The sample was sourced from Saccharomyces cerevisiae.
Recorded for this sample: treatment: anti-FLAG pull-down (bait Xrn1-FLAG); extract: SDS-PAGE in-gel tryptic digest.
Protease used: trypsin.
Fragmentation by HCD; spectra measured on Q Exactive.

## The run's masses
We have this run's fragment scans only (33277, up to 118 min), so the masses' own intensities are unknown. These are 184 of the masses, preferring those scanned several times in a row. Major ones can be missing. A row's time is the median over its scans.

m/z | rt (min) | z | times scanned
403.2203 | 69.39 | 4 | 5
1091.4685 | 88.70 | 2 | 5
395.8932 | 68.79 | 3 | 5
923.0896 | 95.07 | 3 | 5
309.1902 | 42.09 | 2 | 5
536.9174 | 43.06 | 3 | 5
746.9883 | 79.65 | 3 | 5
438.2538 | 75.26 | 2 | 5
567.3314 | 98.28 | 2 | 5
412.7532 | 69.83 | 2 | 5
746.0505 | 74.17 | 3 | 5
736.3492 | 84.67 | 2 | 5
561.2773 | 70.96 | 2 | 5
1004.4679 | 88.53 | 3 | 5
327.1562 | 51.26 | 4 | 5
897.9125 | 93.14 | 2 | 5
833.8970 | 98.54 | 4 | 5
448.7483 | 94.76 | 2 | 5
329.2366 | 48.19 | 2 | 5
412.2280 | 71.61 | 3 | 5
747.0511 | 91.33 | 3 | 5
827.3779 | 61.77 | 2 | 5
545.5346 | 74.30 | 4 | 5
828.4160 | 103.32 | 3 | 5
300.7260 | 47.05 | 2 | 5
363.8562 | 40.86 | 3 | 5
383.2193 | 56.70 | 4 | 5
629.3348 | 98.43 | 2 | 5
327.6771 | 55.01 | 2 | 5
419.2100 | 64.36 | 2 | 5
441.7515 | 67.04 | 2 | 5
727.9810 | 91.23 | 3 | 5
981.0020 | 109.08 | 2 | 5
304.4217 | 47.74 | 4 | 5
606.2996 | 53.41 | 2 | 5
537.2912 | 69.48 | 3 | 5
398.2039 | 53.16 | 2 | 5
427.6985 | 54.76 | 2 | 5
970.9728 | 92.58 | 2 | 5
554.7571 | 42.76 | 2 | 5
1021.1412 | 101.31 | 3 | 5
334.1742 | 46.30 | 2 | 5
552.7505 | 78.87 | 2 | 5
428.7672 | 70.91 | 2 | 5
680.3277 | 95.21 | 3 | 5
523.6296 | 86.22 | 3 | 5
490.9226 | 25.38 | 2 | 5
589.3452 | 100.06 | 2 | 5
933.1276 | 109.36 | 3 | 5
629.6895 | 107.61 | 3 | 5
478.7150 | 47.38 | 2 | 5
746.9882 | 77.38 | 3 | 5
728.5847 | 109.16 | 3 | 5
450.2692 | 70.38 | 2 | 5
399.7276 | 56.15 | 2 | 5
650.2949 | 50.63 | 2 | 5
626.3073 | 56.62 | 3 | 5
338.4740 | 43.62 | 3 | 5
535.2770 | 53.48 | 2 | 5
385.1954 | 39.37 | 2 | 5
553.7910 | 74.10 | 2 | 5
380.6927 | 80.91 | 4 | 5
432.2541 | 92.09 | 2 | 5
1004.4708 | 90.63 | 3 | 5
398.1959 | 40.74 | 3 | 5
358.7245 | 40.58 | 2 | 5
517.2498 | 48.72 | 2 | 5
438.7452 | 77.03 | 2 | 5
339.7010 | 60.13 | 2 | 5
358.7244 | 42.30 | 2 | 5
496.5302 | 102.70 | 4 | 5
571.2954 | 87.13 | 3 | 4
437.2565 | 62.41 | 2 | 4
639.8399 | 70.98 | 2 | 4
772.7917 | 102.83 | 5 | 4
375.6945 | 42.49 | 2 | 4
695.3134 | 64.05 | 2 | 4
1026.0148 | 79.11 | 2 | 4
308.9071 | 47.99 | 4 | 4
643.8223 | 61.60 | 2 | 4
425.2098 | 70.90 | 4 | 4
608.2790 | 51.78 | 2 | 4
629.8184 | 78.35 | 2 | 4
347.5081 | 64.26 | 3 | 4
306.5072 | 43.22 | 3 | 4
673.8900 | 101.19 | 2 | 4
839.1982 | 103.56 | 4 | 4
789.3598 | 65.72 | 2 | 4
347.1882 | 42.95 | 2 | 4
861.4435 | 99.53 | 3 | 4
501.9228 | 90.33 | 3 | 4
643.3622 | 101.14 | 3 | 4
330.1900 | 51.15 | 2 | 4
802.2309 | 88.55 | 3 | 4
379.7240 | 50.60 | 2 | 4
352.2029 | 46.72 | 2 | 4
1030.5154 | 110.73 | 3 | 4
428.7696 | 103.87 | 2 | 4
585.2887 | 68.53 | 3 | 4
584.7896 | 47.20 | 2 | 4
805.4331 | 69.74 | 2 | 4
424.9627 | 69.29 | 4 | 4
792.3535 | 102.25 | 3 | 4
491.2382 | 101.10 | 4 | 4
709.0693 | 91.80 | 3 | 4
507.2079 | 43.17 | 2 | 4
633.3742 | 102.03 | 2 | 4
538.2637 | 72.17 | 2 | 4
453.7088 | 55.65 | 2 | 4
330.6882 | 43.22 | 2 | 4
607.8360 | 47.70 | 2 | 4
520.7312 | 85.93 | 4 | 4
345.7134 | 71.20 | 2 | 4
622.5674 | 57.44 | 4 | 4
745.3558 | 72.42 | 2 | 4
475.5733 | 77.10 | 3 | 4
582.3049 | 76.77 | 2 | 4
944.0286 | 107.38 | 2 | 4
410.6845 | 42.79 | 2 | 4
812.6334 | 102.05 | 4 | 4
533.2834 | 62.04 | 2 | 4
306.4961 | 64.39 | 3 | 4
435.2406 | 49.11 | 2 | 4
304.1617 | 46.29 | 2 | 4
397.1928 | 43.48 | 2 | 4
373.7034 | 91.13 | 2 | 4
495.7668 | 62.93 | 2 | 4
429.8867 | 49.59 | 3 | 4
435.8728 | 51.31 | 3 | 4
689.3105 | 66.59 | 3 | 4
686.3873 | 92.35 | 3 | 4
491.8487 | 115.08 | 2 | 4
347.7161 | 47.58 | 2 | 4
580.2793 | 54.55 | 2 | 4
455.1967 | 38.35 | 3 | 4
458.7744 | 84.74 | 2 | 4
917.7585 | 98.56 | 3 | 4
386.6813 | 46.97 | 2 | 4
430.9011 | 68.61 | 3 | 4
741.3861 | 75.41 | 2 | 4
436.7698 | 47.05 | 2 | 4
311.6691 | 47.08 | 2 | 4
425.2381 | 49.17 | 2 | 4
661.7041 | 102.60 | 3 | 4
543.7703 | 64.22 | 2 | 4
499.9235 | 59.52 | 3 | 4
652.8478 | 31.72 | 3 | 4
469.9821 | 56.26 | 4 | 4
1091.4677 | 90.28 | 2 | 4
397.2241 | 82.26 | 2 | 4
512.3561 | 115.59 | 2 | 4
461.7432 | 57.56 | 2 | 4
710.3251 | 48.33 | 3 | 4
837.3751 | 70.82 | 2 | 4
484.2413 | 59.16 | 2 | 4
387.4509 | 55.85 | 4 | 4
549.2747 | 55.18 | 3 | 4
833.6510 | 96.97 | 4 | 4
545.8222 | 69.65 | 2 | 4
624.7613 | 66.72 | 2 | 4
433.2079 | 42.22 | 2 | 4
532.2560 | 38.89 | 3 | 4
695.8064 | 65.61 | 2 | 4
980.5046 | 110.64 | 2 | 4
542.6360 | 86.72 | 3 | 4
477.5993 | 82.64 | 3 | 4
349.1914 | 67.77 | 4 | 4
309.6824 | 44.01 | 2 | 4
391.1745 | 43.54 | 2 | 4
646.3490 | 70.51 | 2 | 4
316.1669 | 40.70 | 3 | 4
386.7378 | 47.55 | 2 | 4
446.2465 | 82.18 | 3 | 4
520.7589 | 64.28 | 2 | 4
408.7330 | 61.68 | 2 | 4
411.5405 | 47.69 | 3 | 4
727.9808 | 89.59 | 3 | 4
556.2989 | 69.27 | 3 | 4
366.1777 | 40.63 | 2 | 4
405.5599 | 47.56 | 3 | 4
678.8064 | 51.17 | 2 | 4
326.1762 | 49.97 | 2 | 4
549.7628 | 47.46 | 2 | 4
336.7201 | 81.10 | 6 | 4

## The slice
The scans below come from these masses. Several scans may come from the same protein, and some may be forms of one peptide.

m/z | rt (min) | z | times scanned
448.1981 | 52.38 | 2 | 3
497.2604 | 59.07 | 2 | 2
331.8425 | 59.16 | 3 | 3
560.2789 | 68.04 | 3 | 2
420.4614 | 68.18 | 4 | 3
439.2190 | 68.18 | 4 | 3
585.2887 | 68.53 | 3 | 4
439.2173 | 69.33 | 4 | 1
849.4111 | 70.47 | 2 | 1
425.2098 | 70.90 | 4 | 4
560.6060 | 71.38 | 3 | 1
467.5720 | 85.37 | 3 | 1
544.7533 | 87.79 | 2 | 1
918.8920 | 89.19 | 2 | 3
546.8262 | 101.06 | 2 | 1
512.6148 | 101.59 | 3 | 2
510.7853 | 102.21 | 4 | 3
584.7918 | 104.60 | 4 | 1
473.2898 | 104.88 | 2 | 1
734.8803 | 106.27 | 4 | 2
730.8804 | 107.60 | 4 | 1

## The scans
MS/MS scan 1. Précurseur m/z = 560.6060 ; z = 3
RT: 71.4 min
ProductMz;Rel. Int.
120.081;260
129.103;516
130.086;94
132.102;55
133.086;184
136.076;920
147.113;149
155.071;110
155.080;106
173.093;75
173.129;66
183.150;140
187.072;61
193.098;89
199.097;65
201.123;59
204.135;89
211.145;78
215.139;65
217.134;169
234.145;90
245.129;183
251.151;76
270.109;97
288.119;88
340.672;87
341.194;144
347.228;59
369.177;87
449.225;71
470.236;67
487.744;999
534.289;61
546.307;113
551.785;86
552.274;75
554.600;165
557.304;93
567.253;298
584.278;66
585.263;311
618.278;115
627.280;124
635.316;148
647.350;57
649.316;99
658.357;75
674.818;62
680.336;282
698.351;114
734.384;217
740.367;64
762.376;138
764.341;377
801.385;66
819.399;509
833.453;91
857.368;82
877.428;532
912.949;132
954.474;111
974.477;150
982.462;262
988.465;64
Peak annotations: y1 +K 147.113, y2 +G 204.135, y3 +H 341.194, y4 +E 470.236, y5 +N[Ammonia-loss] 567.253, y6 +I 680.336, y6^2 340.672, y11^2 627.280, y13^2 +LL 740.367, y1-H2O 129.103, y1-NH3 130.086, y11-H2O^2 618.278, y12-H2O^2 674.818, b5-H2O 546.307, b6-H2O 647.350, b7-H2O 762.376, b8-H2O 819.399, b9-H2O 982.462, a2 173.093, precursor-H2O^3 554.600, imm Y 136.076
Proposed sequence: EALLHTDGYIN[Ammonia-loss]EHGK (confidence 0.70)
Protein: 5'-3' exoribonuclease 1 (XRN1, P22147), if the peptide is right

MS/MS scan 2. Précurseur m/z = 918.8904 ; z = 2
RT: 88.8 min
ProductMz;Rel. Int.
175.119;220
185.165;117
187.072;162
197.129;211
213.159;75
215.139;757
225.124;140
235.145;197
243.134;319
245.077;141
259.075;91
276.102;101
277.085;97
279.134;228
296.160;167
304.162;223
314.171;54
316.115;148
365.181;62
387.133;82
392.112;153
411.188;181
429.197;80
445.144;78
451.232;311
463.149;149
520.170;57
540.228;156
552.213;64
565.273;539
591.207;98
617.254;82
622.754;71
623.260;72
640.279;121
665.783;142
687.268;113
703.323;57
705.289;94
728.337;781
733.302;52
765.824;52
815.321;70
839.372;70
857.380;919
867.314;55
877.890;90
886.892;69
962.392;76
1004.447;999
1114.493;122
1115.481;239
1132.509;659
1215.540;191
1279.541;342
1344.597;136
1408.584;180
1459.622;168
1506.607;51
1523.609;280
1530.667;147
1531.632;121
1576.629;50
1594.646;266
Peak annotations: y1 +R 175.119, y2 +E 304.162, y3 +F 451.232, y4 +N 565.273, y5 +Y 728.337, y6 +E 857.380, y7 +F 1004.447, y8 +Q 1132.509, y9 +M[Oxidation] 1279.541, y9^2 640.279, y10 +E 1408.584, y11 +D 1523.609, y12 +A 1594.646, b2 +EI 243.134, b3 +A 314.171, b4 +D 429.197, y6-H2O 839.372, y8-H2O 1114.493, y8-NH3 1115.481, y9-CH4SO 1215.540, y11-CH4SO 1459.622, y12-H2O 1576.629, b2-H2O 225.124, b3-H2O 296.160, b4-H2O 411.188, b5-H2O 540.228, b6-H2O 687.268, b7-H2O 815.321, b8-H2O 962.392, a2 215.139, precursor-CH4SO^2 886.892, AD internal 187.072, DE internal 245.077, EM[Oxidation]-H2O internal 259.075, M[Oxidation]Q internal 276.102, EM[Oxidation] internal 277.085, ADE internal 316.115, DEM[Oxidation] internal 392.112, ADEM[Oxidation] internal 463.149, DEM[Oxidation]Q internal 520.170, EM[Oxidation]QF internal 552.213
Proposed sequence: EIADEM[Oxidation]QFEYNFER (confidence 0.99)
Protein: 5'-3' exoribonuclease 1 (XRN1, P22147)

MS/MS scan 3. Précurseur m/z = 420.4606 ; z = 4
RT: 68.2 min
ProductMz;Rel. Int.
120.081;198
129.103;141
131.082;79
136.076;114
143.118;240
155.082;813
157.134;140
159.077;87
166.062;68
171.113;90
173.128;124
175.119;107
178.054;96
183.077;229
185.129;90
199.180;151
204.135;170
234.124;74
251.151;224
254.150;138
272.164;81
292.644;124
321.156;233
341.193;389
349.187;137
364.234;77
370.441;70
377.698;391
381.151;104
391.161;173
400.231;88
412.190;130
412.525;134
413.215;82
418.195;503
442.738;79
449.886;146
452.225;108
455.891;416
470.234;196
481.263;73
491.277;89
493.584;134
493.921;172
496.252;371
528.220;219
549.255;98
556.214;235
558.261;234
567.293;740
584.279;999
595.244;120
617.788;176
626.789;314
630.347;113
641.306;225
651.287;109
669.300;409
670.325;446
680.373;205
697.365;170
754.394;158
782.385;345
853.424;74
Peak annotations: y2 +GK 204.135, y3 +H 341.193, y4 +E 470.234, y5 +N 584.279, y5^2 292.644, y6 +I 697.365, y6^2 349.187, y10^2 558.261, y11^2 +H 626.789, y11^3 418.195, y12^3 +L 455.891, y13^3 +L 493.584, y13^4 370.441, y1-H2O 129.103, y4-H2O 452.225, y10-H2O^2 549.255, y11-H2O^2 617.788, b2-H2O 183.077, LLH internal 364.234, NEH internal 381.151, imm Y 136.076, y13^3 M+1 493.921
Proposed sequence: EALLHTD[Dehydrated]GYINEHGK (confidence 0.60); else EALLHT[Dehydrated]DGYINEHGK (confidence 0.25)
Protein: 5'-3' exoribonuclease 1 (XRN1, P22147)

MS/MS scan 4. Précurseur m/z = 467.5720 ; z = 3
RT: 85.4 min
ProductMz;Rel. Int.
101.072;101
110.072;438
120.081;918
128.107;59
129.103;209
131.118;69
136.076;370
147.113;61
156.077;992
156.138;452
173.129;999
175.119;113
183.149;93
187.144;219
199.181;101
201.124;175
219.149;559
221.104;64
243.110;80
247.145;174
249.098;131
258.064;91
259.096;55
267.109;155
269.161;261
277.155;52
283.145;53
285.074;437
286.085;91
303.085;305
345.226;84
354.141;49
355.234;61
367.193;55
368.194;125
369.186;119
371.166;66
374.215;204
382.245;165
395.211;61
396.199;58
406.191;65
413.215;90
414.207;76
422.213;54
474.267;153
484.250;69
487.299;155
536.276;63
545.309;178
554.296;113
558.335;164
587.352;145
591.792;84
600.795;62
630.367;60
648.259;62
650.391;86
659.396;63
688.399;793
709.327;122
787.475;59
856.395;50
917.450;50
Peak annotations: y1 +H 156.077, y2 +L 269.161, y3 +L 382.245, y4 +Y 545.309, y8^2 536.276, y9^2 +E 600.795, b2 +SL 201.124, b6 709.327, b7 +F 856.395, y7-NH3 917.450, y9-H2O^2 591.792, a2 173.129, QN internal 243.110, EH-H2O internal 249.098, EH internal 267.109, YL internal 277.155, imm Q 101.072, imm H 110.072, imm F 120.081, imm Y 136.076
Proposed sequence: SLEHQNFYLLH (confidence 0.99)
Protein: 5'-3' exoribonuclease 1 (XRN1, P22147)

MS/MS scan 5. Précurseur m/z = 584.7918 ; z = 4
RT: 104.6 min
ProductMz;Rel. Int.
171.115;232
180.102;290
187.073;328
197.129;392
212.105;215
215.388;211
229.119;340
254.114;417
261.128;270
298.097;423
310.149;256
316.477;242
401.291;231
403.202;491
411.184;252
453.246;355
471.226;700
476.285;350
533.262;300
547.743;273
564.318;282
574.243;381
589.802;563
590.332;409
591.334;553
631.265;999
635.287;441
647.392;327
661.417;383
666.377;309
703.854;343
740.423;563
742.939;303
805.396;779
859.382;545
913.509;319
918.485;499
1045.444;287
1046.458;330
Peak annotations: y3 +GPH 310.149, y6 +STH 635.287, y8 +GL 805.396, y8^2 403.202, y9 +L 918.485, y10^2 +M[Oxidation] 533.262, y11^2 +I 589.802, y13^2 +DL 703.854, b2 +HC[Carbamidomethyl] 298.097, b3 +I 411.184, b4 +Y 574.243, b5 +G 631.265, b7 +LD 859.382, b9 +AD 1045.444, GL internal 171.115, DA internal 187.073, LD internal 229.119, IM[Oxidation] internal 261.128
Proposed sequence: HC[Carbamidomethyl]IYGLDADLIM[Oxidation]LGLSTHGPH (confidence 0.90)
Protein: 5'-3' exoribonuclease 1 (XRN1, P22147)

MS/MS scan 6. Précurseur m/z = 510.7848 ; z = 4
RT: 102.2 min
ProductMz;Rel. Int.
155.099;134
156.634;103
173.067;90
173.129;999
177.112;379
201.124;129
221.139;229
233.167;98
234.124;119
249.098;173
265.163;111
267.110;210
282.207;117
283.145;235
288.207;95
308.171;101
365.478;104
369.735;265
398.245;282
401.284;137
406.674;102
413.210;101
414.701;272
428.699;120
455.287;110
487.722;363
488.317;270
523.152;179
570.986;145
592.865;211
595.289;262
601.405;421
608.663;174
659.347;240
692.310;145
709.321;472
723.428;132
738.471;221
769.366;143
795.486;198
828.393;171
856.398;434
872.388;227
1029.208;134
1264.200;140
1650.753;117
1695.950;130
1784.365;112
Compared with scan 4, the neutral mass is about 639.42 Da heavier. Recurring here: that scan's b2, b6 and b7. Shifted by that mass: that scan's y1 to 795.486 (y6 here).
Peak annotations: y2 +LR 288.207, y3 +L 401.284, y4 +S 488.317, y5 +L 601.405, y6 +H[Carbamidomethyl] 795.486, y6^2 398.245, y9^2 +YLL 592.865, y11^2 +NF 723.428, y13^3 +HQ 570.986, b2 +SL 201.124, b5 +EHQ 595.289, b6 +N 709.321, b7 +F 856.398, b7^2 428.699, b6-NH3 692.310, a2 173.129, EH-H2O internal 249.098, EH internal 267.110, LH[Carbamidomethyl] internal 308.171
Proposed sequence: SLEHQNFYLLH[Carbamidomethyl]LSLLR (confidence 0.75)
Protein: 5'-3' exoribonuclease 1 (XRN1, P22147), if the peptide is right

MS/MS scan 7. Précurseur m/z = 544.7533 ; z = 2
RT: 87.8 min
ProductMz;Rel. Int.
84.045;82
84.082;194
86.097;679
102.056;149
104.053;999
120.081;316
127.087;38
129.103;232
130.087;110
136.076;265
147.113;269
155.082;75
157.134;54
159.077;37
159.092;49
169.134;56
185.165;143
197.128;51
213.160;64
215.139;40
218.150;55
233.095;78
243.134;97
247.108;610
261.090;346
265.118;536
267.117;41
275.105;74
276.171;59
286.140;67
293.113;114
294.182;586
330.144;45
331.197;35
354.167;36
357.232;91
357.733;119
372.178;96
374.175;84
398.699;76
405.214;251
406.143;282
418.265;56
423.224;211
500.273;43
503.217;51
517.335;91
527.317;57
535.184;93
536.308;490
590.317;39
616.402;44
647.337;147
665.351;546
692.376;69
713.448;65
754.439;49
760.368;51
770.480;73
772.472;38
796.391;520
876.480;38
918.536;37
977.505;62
Peak annotations: y1 +K 147.113, y2 +F 294.182, y3 +E 423.224, y4 +L 536.308, y5 +E 665.351, y6 +M 796.391, y6^2 398.699, b2 +EY 293.113, y1-H2O 129.103, y1-NH3 130.087, y2-H2O 276.171, y3-H2O 405.214, y5-H2O 647.337, b2-H2O 275.105, b3-H2O 406.143, b4-H2O 535.184, a1 102.056, a2 265.118, EL-CO internal 215.139, ME-CO internal 233.095, EL internal 243.134, ME internal 261.090, ELE-H2O internal 354.167, ELE internal 372.178, MEL internal 374.175, MELE internal 503.217, imm E-H2O 84.045, imm K-NH3 84.082, imm L/I 86.097, imm M 104.053, imm F 120.081, imm Y 136.076
Proposed sequence: EYMELEFK (confidence 0.99)
Protein: 5'-3' exoribonuclease 1 (XRN1, P22147)

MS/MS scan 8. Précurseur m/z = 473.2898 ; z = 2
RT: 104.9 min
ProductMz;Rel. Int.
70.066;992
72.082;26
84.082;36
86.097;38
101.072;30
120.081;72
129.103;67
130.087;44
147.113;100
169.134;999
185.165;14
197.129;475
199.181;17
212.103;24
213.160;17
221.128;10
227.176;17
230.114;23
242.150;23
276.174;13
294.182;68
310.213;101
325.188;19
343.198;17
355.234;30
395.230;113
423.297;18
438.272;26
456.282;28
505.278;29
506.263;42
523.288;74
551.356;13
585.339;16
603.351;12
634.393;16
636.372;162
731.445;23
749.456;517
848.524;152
Peak annotations: y1 +K 147.113, y2 +F 294.182, y3 +T 395.230, y4 +Q 523.288, y5 +L 636.372, y6 +L 749.456, y7 +V 848.524, b2 +PV 197.129, b3 +L 310.213, b4 +L 423.297, b5 +Q 551.356, y1-H2O 129.103, y1-NH3 130.087, y4-H2O 505.278, y4-NH3 506.263, y6-H2O 731.445, b6-H2O 634.393, a2 169.134, VL-CO internal 185.165, LL-CO internal 199.181, QT-H2O internal 212.103, VL internal 213.160, LL internal 227.176, QT internal 230.114, LQ internal 242.150, LQT-H2O internal 325.188, LQT internal 343.198, LLQ internal 355.234, LLQT internal 456.282, imm P 70.066, imm V 72.082, imm K-NH3 84.082, imm L/I 86.097, imm Q 101.072, imm F 120.081
Proposed sequence: PVLLQTFK (confidence 0.99)
Protein: 5'-3' exoribonuclease 1 (XRN1, P22147)

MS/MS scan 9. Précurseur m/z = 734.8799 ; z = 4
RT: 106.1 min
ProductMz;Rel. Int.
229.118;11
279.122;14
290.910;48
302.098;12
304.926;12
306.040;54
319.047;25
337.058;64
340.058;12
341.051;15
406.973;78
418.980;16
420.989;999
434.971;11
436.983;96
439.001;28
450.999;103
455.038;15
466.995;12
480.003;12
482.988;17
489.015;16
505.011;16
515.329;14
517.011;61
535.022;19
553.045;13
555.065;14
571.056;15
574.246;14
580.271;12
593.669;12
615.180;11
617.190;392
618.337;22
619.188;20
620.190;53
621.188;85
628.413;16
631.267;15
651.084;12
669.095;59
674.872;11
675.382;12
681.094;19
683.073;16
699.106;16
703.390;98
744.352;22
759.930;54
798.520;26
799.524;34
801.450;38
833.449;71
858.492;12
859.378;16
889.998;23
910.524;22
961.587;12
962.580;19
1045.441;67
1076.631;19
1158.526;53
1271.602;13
Compared with scan 5, this peptide measures about 600.35 Da heavier. Shared peaks include that scan's b4, b5, b7 and b9. Moved by the same mass, divided by the ion's charge: scan 5's y8^2 to 703.390 (y13^2 here), y10^2 to 833.449 (y15^2 here), y11^2 to 889.998 (y16^2 here).
Peak annotations: y8 910.524, y11^2 +STH 618.337, y12^2 +L 674.872, y13^2 +G 703.390, y14^2 +L 759.930, y15^2 +M[Oxidation] 833.449, y16^2 +I 889.998, y16^3 593.669, b4 574.246, b5 +G 631.267, b6 +L 744.352, b7 +D 859.378, b9 +AD 1045.441, b10 +L 1158.526, b11 +I 1271.602, y15-CH4SO^2 801.450
Proposed sequence: HC[Carbamidomethyl]IYGLDADLIM[Oxidation]LGLSTHGPHFALLR (confidence 0.90)
Protein: 5'-3' exoribonuclease 1 (XRN1, P22147)

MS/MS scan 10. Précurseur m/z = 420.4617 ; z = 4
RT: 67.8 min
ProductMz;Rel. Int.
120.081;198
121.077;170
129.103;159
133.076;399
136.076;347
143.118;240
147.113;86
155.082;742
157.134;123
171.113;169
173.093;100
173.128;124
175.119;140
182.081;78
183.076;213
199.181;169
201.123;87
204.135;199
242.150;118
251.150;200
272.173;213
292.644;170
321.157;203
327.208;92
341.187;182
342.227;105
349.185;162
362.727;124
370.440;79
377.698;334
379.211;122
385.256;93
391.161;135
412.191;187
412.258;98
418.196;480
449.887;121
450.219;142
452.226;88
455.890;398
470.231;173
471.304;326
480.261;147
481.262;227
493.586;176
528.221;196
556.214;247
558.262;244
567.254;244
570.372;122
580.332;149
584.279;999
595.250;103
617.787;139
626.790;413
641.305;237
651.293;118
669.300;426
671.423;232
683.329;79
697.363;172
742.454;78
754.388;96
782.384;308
Peak annotations: y1 +K 147.113, y2 +G 204.135, y5 +NEH 584.279, y5^2 292.644, y6 +I 697.363, y6^2 349.185, y10^2 558.262, y11^2 +H 626.790, y11^3 418.196, y12^2 +L 683.329, y12^3 455.890, y13^3 +L 493.586, y13^4 370.440, y1-H2O 129.103, y4-H2O 452.226, y5-NH3 567.254, y8-H2O^2 450.219, y11-H2O^2 617.787, b2-H2O 183.076, a2 173.093, imm Y 136.076
Proposed sequence: EALLHTD[Dehydrated]GYINEHGK (confidence 0.50); else EALLHT[Dehydrated]DGYINEHGK (confidence 0.20)
Protein: 5'-3' exoribonuclease 1 (XRN1, P22147), if the peptide is right

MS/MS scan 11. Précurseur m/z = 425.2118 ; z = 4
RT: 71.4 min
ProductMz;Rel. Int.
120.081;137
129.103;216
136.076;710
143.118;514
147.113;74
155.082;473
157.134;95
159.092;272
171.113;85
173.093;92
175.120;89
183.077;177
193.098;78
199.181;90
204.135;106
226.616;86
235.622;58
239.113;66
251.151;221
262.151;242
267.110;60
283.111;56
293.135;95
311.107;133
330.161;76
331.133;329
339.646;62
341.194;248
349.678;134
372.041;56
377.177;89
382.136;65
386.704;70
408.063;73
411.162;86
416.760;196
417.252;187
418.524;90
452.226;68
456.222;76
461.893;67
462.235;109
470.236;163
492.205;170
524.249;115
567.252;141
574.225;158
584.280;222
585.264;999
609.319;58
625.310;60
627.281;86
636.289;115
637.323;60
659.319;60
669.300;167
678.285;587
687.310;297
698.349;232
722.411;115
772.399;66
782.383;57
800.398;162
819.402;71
Peak annotations: y1 +K 147.113, y2 +G 204.135, y3 +H 341.194, y4 +E 470.236, y4^2 235.622, y5 +N[Deamidated] 585.264, y5^2 293.135, y6 +I 698.349, y6^2 349.678, y11^2 636.289, y1-H2O 129.103, y4-H2O 452.226, y4-H2O^2 226.616, y5-H2O 567.252, y11-H2O^2 627.281, b2-H2O 183.077, b8-H2O 819.402, a2 173.093, N[Deamidated]EH internal 382.136, HTDG internal 411.162, imm Y 136.076
Proposed sequence: EALLHTDGYIN[Deamidated]EHGK (confidence 0.99)
Protein: 5'-3' exoribonuclease 1 (XRN1, P22147)

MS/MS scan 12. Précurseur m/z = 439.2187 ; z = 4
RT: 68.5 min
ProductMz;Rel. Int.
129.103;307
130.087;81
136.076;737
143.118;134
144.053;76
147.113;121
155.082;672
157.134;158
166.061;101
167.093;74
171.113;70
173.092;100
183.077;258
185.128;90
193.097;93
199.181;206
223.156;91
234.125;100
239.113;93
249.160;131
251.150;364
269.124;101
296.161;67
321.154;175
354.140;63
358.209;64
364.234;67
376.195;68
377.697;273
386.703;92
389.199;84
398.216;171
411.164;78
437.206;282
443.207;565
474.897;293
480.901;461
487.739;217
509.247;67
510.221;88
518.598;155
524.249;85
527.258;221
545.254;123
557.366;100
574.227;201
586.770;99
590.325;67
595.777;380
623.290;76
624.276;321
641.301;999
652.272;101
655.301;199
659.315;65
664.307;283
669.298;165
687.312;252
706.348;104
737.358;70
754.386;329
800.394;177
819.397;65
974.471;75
Compared with scan 11, the neutral mass is about 56.03 Da heavier. Recurring here: scan 11's y1. Shifted by that mass, divided by the ion's charge: that scan's y5 to 641.301, y5^2 to 321.154, y6 to 754.386, y6^2 to 377.697, y11^2 to 664.307.
Peak annotations: y1 +K 147.113, y3 +H[Carbamidomethyl]G 398.216, y4 +E 527.258, y5 +N 641.301, y5^2 321.154, y6 +I 754.386, y6^2 377.697, y8 +GY 974.471, y8^2 487.739, y9^2 +D 545.254, y10^2 +T 595.777, y11^2 +H 664.307, y11^3 443.207, y12^3 +L 480.901, y13^3 +L 518.598, y13^4 389.199, y1-H2O 129.103, y1-NH3 130.087, y4-H2O 509.247, y5-H2O 623.290, y5-NH3 624.276, y6-NH3 737.358, y10-H2O^2 586.770, y11-H2O^2 655.301, b2-H2O 183.077, b3-H2O 296.161, b8-H2O 819.397, a2 173.092, AL-CO internal 157.134, AL internal 185.128, LH-CO internal 223.156, HT internal 239.113, LH internal 251.150, HTD internal 354.140, LLH internal 364.234, HTDG internal 411.164, imm Y 136.076
Proposed sequence: EALLHTDGYINEH[Carbamidomethyl]GK (confidence 0.70)
Protein: 5'-3' exoribonuclease 1 (XRN1, P22147), if the peptide is right

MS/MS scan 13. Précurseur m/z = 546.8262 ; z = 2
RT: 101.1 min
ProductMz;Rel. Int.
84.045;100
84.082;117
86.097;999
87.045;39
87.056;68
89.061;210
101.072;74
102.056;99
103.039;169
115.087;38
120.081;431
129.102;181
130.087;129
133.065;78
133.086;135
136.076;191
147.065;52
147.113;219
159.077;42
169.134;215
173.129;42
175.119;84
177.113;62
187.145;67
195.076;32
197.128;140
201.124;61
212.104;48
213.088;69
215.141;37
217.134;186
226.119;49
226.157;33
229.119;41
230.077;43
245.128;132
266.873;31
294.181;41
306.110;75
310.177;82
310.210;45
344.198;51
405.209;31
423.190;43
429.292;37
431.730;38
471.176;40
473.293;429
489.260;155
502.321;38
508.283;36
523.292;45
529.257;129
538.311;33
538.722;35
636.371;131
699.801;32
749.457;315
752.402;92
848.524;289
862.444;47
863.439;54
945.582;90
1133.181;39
Relative to scan 8, this peptide measures about 147.07 Da heavier. The peaks in common include scan 8's y1, y2, y4, y5, y6 and y7. Moved by the same mass: scan 8's b2 to 344.198 (b3 here).
Peak annotations: y1 +K 147.113, y2 +F 294.181, y4 +QT 523.292, y5 +L 636.371, y6 +L 749.457, y7 +V 848.524, y8 +P 945.582, y8^2 473.293, b2 +FP 245.128, b3 +V 344.198, y1-H2O 129.102, y1-NH3 130.087, y5-NH3^2 310.177, a2 217.134, precursor-NH3^2 538.311, PV-CO internal 169.134, PV internal 197.128, PVL internal 310.210, imm Q-NH3 84.045, imm K-NH3 84.082, imm L/I 86.097, imm Q 101.072, imm F 120.081
Proposed sequence: FPVLLQTFK (confidence 0.99)
Protein: 5'-3' exoribonuclease 1 (XRN1, P22147)

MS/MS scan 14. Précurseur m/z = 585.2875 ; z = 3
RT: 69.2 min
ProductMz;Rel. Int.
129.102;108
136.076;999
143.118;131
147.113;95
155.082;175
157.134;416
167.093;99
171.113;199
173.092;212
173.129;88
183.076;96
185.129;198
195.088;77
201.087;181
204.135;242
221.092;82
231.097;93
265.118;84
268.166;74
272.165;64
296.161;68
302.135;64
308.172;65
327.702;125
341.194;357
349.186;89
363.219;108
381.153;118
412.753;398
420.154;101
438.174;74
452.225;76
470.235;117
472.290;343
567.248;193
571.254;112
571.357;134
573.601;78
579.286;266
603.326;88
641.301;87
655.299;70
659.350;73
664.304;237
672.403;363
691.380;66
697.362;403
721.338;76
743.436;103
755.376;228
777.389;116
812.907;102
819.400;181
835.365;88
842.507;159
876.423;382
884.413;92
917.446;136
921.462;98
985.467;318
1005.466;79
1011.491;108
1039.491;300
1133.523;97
Relative to scan 11, this peptide measures about 56.02 Da heavier. Shared peaks include that scan's y1, y2, y3 and y4. Shifted by that mass, divided by the ion's charge: that scan's y11^2 to 664.304.
Peak annotations: y1 +K 147.113, y2 +G 204.135, y3 +H 341.194, y4 +E 470.235, y6 +IN 697.362, y6^2 349.186, y8 +GY 917.446, y10 +TD 1133.523, y11^2 +H[Carbamidomethyl] 664.304, y13^2 +LL 777.389, y14^2 +A 812.907, b2 +EA 201.087, y1-H2O 129.102, y4-H2O 452.225, y5-NH3 567.248, y11-H2O^2 655.299, b2-H2O 183.076, b3-H2O 296.161, b5-H2O 603.326, b7-H2O 819.400, b8-H2O 876.423, b9-H2O 1039.491, a2 173.092, precursor-H2O^3 579.286, AL-CO internal 157.134, HG-CO internal 167.093, AL internal 185.129, HG internal 195.088, GY internal 221.092, LH[Carbamidomethyl] internal 308.172, NEH internal 381.153, NEHG internal 438.174, imm Y 136.076
Proposed sequence: EALLH[Carbamidomethyl]TDGYINEHGK (confidence 0.90)
Protein: 5'-3' exoribonuclease 1 (XRN1, P22147)

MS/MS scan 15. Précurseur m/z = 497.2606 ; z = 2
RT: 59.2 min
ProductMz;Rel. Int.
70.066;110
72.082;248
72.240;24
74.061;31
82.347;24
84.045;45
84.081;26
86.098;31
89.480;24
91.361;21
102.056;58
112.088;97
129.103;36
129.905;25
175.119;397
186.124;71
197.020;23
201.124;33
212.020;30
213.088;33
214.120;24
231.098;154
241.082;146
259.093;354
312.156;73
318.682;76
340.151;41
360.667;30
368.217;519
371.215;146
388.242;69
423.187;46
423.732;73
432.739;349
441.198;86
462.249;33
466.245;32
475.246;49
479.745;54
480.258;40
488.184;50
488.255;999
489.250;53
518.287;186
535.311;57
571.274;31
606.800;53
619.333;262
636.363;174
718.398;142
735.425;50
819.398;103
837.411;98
Peak annotations: y1 +R 175.119, y3 +GR 388.242, y4 +F 535.311, y5 +T 636.363, y5^2 318.682, y6 +V 735.425, y6^2 368.217, y7^2 +E 432.739, b2 +EE 259.093, b7 819.398, y3-NH3 371.215, y4-NH3 518.287, y5-NH3 619.333, y6-NH3 718.398, y7-H2O^2 423.732, b2-H2O 241.082, b3-H2O 340.151, b4-H2O 441.198, a1 102.056, a2 231.098, precursor-H2O^2 488.255, VT internal 201.124, TFGR internal 462.249, imm V 72.082, imm T 74.061, imm E-H2O 84.045, imm R-NH3 112.088
Proposed sequence: EEVTFGRR (confidence 0.99)
Protein: 5'-3' exoribonuclease 1 (XRN1, P22147)

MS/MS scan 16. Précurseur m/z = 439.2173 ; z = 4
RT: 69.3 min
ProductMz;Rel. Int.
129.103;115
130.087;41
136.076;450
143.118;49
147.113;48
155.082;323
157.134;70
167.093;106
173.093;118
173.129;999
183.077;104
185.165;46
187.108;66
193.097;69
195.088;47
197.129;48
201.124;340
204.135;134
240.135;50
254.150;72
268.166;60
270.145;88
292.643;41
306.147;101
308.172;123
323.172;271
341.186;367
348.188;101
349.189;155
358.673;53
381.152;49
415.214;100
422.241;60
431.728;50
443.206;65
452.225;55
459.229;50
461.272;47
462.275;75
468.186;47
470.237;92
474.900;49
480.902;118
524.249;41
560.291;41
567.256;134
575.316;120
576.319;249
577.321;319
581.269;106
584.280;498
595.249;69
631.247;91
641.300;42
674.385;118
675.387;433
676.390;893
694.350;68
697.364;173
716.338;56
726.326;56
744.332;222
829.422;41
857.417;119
Peak annotations: y1 +K 147.113, y2 +G 204.135, y4 +EH 470.237, y5 +N 584.280, y5^2 292.643, y6 +I 697.364, y6^2 349.189, y8^2 +GY 459.229, y11^3 +HTD[Carbamidomethyl] 443.206, y12^3 +L 480.902, y1-H2O 129.103, y1-NH3 130.087, y2-NH3 187.108, y4-H2O 452.225, y5-NH3 567.256, b2-H2O 183.077, a2 173.093, NEH internal 381.152, HTD[Carbamidomethyl]G internal 468.186, LHTD[Carbamidomethyl] internal 524.249, imm Y 136.076
Proposed sequence: EALLHTD[Carbamidomethyl]GYINEHGK (confidence 0.35); else EALLH[Carbamidomethyl]TDGYINEHGK (confidence 0.25); else [Carbamidomethyl]-EALLHTDGYINEHGK (confidence 0.05)
Protein: 5'-3' exoribonuclease 1 (XRN1, P22147), if the peptide is right

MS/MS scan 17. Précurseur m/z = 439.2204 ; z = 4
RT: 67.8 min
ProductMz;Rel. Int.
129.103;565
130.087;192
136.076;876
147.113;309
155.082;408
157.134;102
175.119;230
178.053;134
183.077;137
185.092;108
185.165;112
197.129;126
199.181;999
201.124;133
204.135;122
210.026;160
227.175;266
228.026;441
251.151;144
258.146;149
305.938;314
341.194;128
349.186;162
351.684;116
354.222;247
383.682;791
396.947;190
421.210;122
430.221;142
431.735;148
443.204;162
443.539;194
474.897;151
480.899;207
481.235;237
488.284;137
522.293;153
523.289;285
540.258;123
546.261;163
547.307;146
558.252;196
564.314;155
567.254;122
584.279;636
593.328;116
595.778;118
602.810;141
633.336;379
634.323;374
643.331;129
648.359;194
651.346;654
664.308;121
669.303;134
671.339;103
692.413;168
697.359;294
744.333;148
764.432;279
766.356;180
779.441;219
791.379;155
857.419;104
Same neutral mass as scan 14, at another charge. A modification may sit on another residue here, which would move the fragments between the two sites. The peaks in common include scan 14's y1, y2, y3, y6, y6^2 and y11^2.
Peak annotations: y1 +K 147.113, y2 +G 204.135, y3 +H 341.194, y5 +NE 584.279, y6 +I 697.359, y6^2 349.186, y10^2 595.778, y11^2 +H 664.308, y11^3 443.204, y12^3 +L 480.899, b5 564.314, y1-H2O 129.103, y1-NH3 130.087, y5-NH3 567.254, b2-H2O 183.077, imm Y 136.076, y11^3 M+1 443.539, y12^3 M+1 481.235
Proposed sequence: EALLHTD[Carbamidomethyl]GYINEHGK (confidence 0.65)
Protein: 5'-3' exoribonuclease 1 (XRN1, P22147), if the peptide is right

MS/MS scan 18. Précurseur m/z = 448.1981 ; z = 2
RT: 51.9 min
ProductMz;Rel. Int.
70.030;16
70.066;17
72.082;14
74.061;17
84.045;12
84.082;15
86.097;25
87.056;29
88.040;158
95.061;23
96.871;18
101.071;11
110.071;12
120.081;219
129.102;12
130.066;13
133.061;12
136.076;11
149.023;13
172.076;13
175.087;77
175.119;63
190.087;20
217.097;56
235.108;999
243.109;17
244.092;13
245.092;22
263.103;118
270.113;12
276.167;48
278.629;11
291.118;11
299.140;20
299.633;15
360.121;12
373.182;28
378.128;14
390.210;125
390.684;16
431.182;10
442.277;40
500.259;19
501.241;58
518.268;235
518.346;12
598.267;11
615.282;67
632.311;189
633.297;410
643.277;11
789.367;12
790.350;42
Peak annotations: y1 +R 175.119, y2 +T 276.167, y3 +N 390.210, y4 +Q 518.268, y5 +N[Deamidated] 633.297, y6^2 +F 390.684, b2 +DF 263.103, b3 +N[Deamidated] 378.128, y3-NH3 373.182, y4-H2O 500.259, y4-NH3 501.241, y5-H2O 615.282, b2-H2O 245.092, b3-H2O 360.121, a1 88.040, a2 235.108, QN internal 243.109, N[Deamidated]Q internal 244.092, imm T 74.061, imm Q-NH3 84.045, imm N 87.056, imm Q 101.071, imm F 120.081
Proposed sequence: DFN[Deamidated]QNTR (confidence 0.99)
Protein: 5'-3' exoribonuclease 1 (XRN1, P22147)

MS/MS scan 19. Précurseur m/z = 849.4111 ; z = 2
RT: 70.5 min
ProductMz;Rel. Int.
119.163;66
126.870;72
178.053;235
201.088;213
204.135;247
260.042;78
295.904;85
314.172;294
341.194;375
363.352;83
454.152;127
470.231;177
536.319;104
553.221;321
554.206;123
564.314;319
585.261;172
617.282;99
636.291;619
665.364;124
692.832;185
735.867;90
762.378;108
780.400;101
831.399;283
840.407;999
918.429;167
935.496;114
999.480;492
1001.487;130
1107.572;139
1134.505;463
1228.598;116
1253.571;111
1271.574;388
Same neutral mass as scan 11, at another charge. Recurring here: scan 11's y2, y3, y4, y5 and y11^2.
Peak annotations: y2 +GK 204.135, y3 +H 341.194, y4 +E 470.231, y5 +N[Deamidated] 585.261, y8 +GYI 918.429, y10 +TD 1134.505, y11 +H 1271.574, y11^2 636.291, y12^2 +L 692.832, b2 +EA 201.088, b3 +L 314.172, b5 +LH 564.314, b6 +T 665.364, b7 +D 780.400, b11 1228.598, y11-H2O 1253.571, b7-H2O 762.378, a5 536.319, precursor-H2O^2 840.407
Proposed sequence: EALLHTDGYIN[Deamidated]EHGK (confidence 0.99)
Protein: 5'-3' exoribonuclease 1 (XRN1, P22147)

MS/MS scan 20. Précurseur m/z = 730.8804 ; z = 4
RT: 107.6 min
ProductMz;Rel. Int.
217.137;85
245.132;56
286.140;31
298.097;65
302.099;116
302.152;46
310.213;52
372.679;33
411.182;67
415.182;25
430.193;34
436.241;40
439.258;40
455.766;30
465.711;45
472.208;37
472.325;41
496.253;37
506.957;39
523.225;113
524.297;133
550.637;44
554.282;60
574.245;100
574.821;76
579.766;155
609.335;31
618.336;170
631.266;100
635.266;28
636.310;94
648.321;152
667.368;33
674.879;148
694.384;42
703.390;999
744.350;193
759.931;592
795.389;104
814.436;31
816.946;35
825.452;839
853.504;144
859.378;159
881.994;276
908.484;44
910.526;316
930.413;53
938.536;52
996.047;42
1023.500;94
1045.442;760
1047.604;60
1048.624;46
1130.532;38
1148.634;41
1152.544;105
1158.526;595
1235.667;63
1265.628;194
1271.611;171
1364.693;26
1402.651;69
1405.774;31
Compared with scan 9, this peptide measures about 16.00 Da lighter. Shared peaks include that scan's b9, b10, b11, y8, y11^2, y12^2, y13^2 and y14^2. Shifted by that mass, divided by the ion's charge: scan 9's y15^2 to 825.452, y16^2 to 881.994.
Peak annotations: y4 472.325, y7 +PHF 853.504, y8 +G 910.526, y8^2 455.766, y9^2 +H 524.297, y10 +T 1148.634, y10^2 574.821, y11 +S 1235.667, y11^2 618.336, y12^2 +L 674.879, y13 +G 1405.774, y13^2 703.390, y14^2 +L 759.931, y14^3 506.957, y15^2 +M 825.452, y15^3 550.637, y16^2 +I 881.994, y17^2 +L 938.536, y18^2 +D 996.047, b2 +HC[Carbamidomethyl] 298.097, b3 +I 411.182, b4 +Y 574.245, b5 +G 631.266, b6 +L 744.350, b6^2 372.679, b7 +D 859.378, b7^2 430.193, b8 +A 930.413, b8^2 465.711, b9 +D 1045.442, b9^2 523.225, b10 +L 1158.526, b10^2 579.766, b11 +I 1271.611, b11^2 636.310, b12 +M 1402.651, y11-H2O^2 609.335, y13-H2O^2 694.384, y15-NH3^2 816.946, b25-H2O^2 1364.693, a10 1130.532, IM-CO internal 217.137, IM internal 245.132, GLD internal 286.140, DAD internal 302.099, MLG internal 302.152, LDAD internal 415.182
Proposed sequence: HC[Carbamidomethyl]IYGLDADLIMLGLSTHGPHFALLR (confidence 0.99)
Protein: 5'-3' exoribonuclease 1 (XRN1, P22147)

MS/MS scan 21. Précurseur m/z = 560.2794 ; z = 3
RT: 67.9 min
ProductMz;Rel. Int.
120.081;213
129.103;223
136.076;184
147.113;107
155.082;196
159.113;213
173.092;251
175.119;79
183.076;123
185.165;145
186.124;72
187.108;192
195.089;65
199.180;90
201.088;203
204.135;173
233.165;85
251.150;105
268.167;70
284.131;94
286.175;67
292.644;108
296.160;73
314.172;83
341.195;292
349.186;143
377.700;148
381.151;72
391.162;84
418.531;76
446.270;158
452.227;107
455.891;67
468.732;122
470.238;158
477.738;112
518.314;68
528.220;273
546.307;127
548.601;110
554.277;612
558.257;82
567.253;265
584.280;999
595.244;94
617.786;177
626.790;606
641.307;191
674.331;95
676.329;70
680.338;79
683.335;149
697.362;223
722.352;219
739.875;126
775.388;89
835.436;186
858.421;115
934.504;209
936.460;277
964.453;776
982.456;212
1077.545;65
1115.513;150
Compared with scan 14, this peptide measures about 75.02 Da lighter. Recurring here: that scan's b2, y1, y2, y3, y4, y6 and y6^2. Shifted by that mass, divided by the ion's charge: scan 14's y11^2 to 626.790, y13^2 to 739.875, y14^2 to 775.388.
Peak annotations: y1 +K 147.113, y2 +G 204.135, y3 +H 341.195, y4 +E 470.238, y5 +N 584.280, y5^2 292.644, y6 +I 697.362, y6^2 349.186, y10 1115.513, y10^2 558.257, y11^2 +H 626.790, y12^2 +L 683.335, y12^3 455.891, y13^2 +L 739.875, y14^2 +A 775.388, b2 +EA 201.088, b3 +L 314.172, b9 982.456, y1-H2O 129.103, y2-H2O 186.124, y2-NH3 187.108, y4-H2O 452.227, y5-NH3 567.253, y5-NH3^2 284.131, y6-NH3 680.338, y11-H2O^2 617.786, y12-H2O^2 674.331, b2-H2O 183.076, b3-H2O 296.160, b5-H2O 546.307, b9-H2O 964.453, b10-H2O 1077.545, a2 173.092, a3 286.175, precursor-H2O^3 554.277, HG internal 195.089, LH internal 251.150, NEH internal 381.151, imm Y 136.076
Proposed sequence: EALLHTD[Dehydrated]GYINEHGK (confidence 0.60); else EALLHT[Dehydrated]DGYINEHGK (confidence 0.25)
Protein: 5'-3' exoribonuclease 1 (XRN1, P22147)

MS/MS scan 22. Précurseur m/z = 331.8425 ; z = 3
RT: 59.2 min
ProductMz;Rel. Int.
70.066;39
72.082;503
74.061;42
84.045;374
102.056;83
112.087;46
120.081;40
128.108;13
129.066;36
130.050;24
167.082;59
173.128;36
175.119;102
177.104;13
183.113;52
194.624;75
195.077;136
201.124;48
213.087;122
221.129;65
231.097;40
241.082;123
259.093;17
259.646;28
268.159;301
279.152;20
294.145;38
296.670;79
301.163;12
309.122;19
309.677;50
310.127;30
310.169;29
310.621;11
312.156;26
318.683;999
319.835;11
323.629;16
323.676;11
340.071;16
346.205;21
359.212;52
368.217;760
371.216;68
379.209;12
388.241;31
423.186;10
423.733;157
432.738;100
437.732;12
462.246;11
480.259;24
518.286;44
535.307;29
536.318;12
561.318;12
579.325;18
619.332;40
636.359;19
Same neutral mass as scan 15, in a different charge state and at about the same time. Shared peaks include that scan's b2, y1, y3, y4, y5, y5^2, y6^2 and y7^2.
Peak annotations: y1 +R 175.119, y3 +GR 388.241, y3^2 194.624, y4 +F 535.307, y4^2 268.159, y5 +T 636.359, y5^2 318.683, y6^2 +V 368.217, y7^2 +E 432.738, b2 +EE 259.093, y3-NH3 371.216, y4-NH3 518.286, y4-NH3^2 259.646, y5-NH3 619.332, y5-H2O^2 309.677, y5-NH3^2 310.169, y6-H2O^2 359.212, y7-H2O^2 423.733, b2-H2O 241.082, a1 102.056, a2 231.097, VT-CO internal 173.128, VT-H2O internal 183.113, VT internal 201.124, TFGR internal 462.246, imm V 72.082, imm T 74.061, imm E-H2O 84.045, imm R-NH3 112.087, imm F 120.081
Proposed sequence: EEVTFGRR (confidence 0.99)
Protein: 5'-3' exoribonuclease 1 (XRN1, P22147)

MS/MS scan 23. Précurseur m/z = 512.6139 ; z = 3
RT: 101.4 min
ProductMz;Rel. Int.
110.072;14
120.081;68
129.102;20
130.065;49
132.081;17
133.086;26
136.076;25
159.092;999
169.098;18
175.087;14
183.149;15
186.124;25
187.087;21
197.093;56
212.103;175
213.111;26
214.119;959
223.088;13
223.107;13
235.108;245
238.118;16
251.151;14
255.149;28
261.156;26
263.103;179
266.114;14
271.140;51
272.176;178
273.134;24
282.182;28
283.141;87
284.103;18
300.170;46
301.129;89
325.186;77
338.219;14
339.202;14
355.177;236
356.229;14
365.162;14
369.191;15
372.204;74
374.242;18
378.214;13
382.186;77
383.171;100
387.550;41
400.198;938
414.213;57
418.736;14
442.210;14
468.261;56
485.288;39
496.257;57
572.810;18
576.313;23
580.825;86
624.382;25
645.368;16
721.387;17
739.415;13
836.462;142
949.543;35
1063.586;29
Peak annotations: y2 +NK 261.156, y3 +L 374.242, y5 +LH 624.382, y6 +D 739.415, y7 +P 836.462, y7^2 418.736, y8 +L 949.543, y9 +N 1063.586, y10^2 +P 580.825, y10^3 387.550, b2 +DF 263.103, y1-H2O 129.102, y3-H2O 356.229, a2 235.108, imm H 110.072, imm F 120.081
Proposed sequence: DFLPNLPDLHLNK (confidence 0.99)
Protein: 5'-3' exoribonuclease 1 (XRN1, P22147)

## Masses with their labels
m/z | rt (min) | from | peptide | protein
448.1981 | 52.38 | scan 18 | DFN[Deamidated]QNTR | XRN1
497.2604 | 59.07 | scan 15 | EEVTFGRR | XRN1
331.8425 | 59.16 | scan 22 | EEVTFGRR | XRN1
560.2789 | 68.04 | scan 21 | EALLHTD[Dehydrated]GYINEHGK (site uncertain) | XRN1
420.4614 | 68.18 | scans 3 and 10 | EALLHTD[Dehydrated]GYINEHGK (site uncertain) | XRN1
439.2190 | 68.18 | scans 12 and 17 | EALLHTDGYINEH[Carbamidomethyl]GK (uncertain) | XRN1, if the peptide is right
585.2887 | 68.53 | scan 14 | EALLH[Carbamidomethyl]TDGYINEHGK | XRN1
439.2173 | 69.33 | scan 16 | EALLHTD[Carbamidomethyl]GYINEHGK (only a guess) | XRN1, if the peptide is right
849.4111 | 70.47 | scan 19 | EALLHTDGYIN[Deamidated]EHGK | XRN1
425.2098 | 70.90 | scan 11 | EALLHTDGYIN[Deamidated]EHGK | XRN1
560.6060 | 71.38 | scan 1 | EALLHTDGYIN[Ammonia-loss]EHGK (uncertain) | XRN1, if the peptide is right
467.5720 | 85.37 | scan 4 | SLEHQNFYLLH | XRN1
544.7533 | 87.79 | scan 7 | EYMELEFK | XRN1
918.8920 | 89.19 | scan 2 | EIADEM[Oxidation]QFEYNFER | XRN1
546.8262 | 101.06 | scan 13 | FPVLLQTFK | XRN1
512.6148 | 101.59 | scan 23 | DFLPNLPDLHLNK | XRN1
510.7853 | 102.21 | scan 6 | SLEHQNFYLLH[Carbamidomethyl]LSLLR (uncertain) | XRN1, if the peptide is right
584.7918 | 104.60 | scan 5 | HC[Carbamidomethyl]IYGLDADLIM[Oxidation]LGLSTHGPH | XRN1
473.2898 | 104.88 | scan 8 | PVLLQTFK | XRN1
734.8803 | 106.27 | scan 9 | HC[Carbamidomethyl]IYGLDADLIM[Oxidation]LGLSTHGPHFALLR | XRN1
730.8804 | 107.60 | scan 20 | HC[Carbamidomethyl]IYGLDADLIMLGLSTHGPHFALLR | XRN1

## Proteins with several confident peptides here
- Scans 2, 3, 4, 5, 7, 8, 9, 11, 13, 14, 15, 18, 19, 20, 21, 22 and 23: 11 peptides of 5'-3' exoribonuclease 1 (XRN1, P22147). These scans cover residues 193-233, 239-249, 255-276, 291-303 and 306-329 of its 1528 residues. Scans 1, 6, 10, 12, 16 and 17 may belong here too.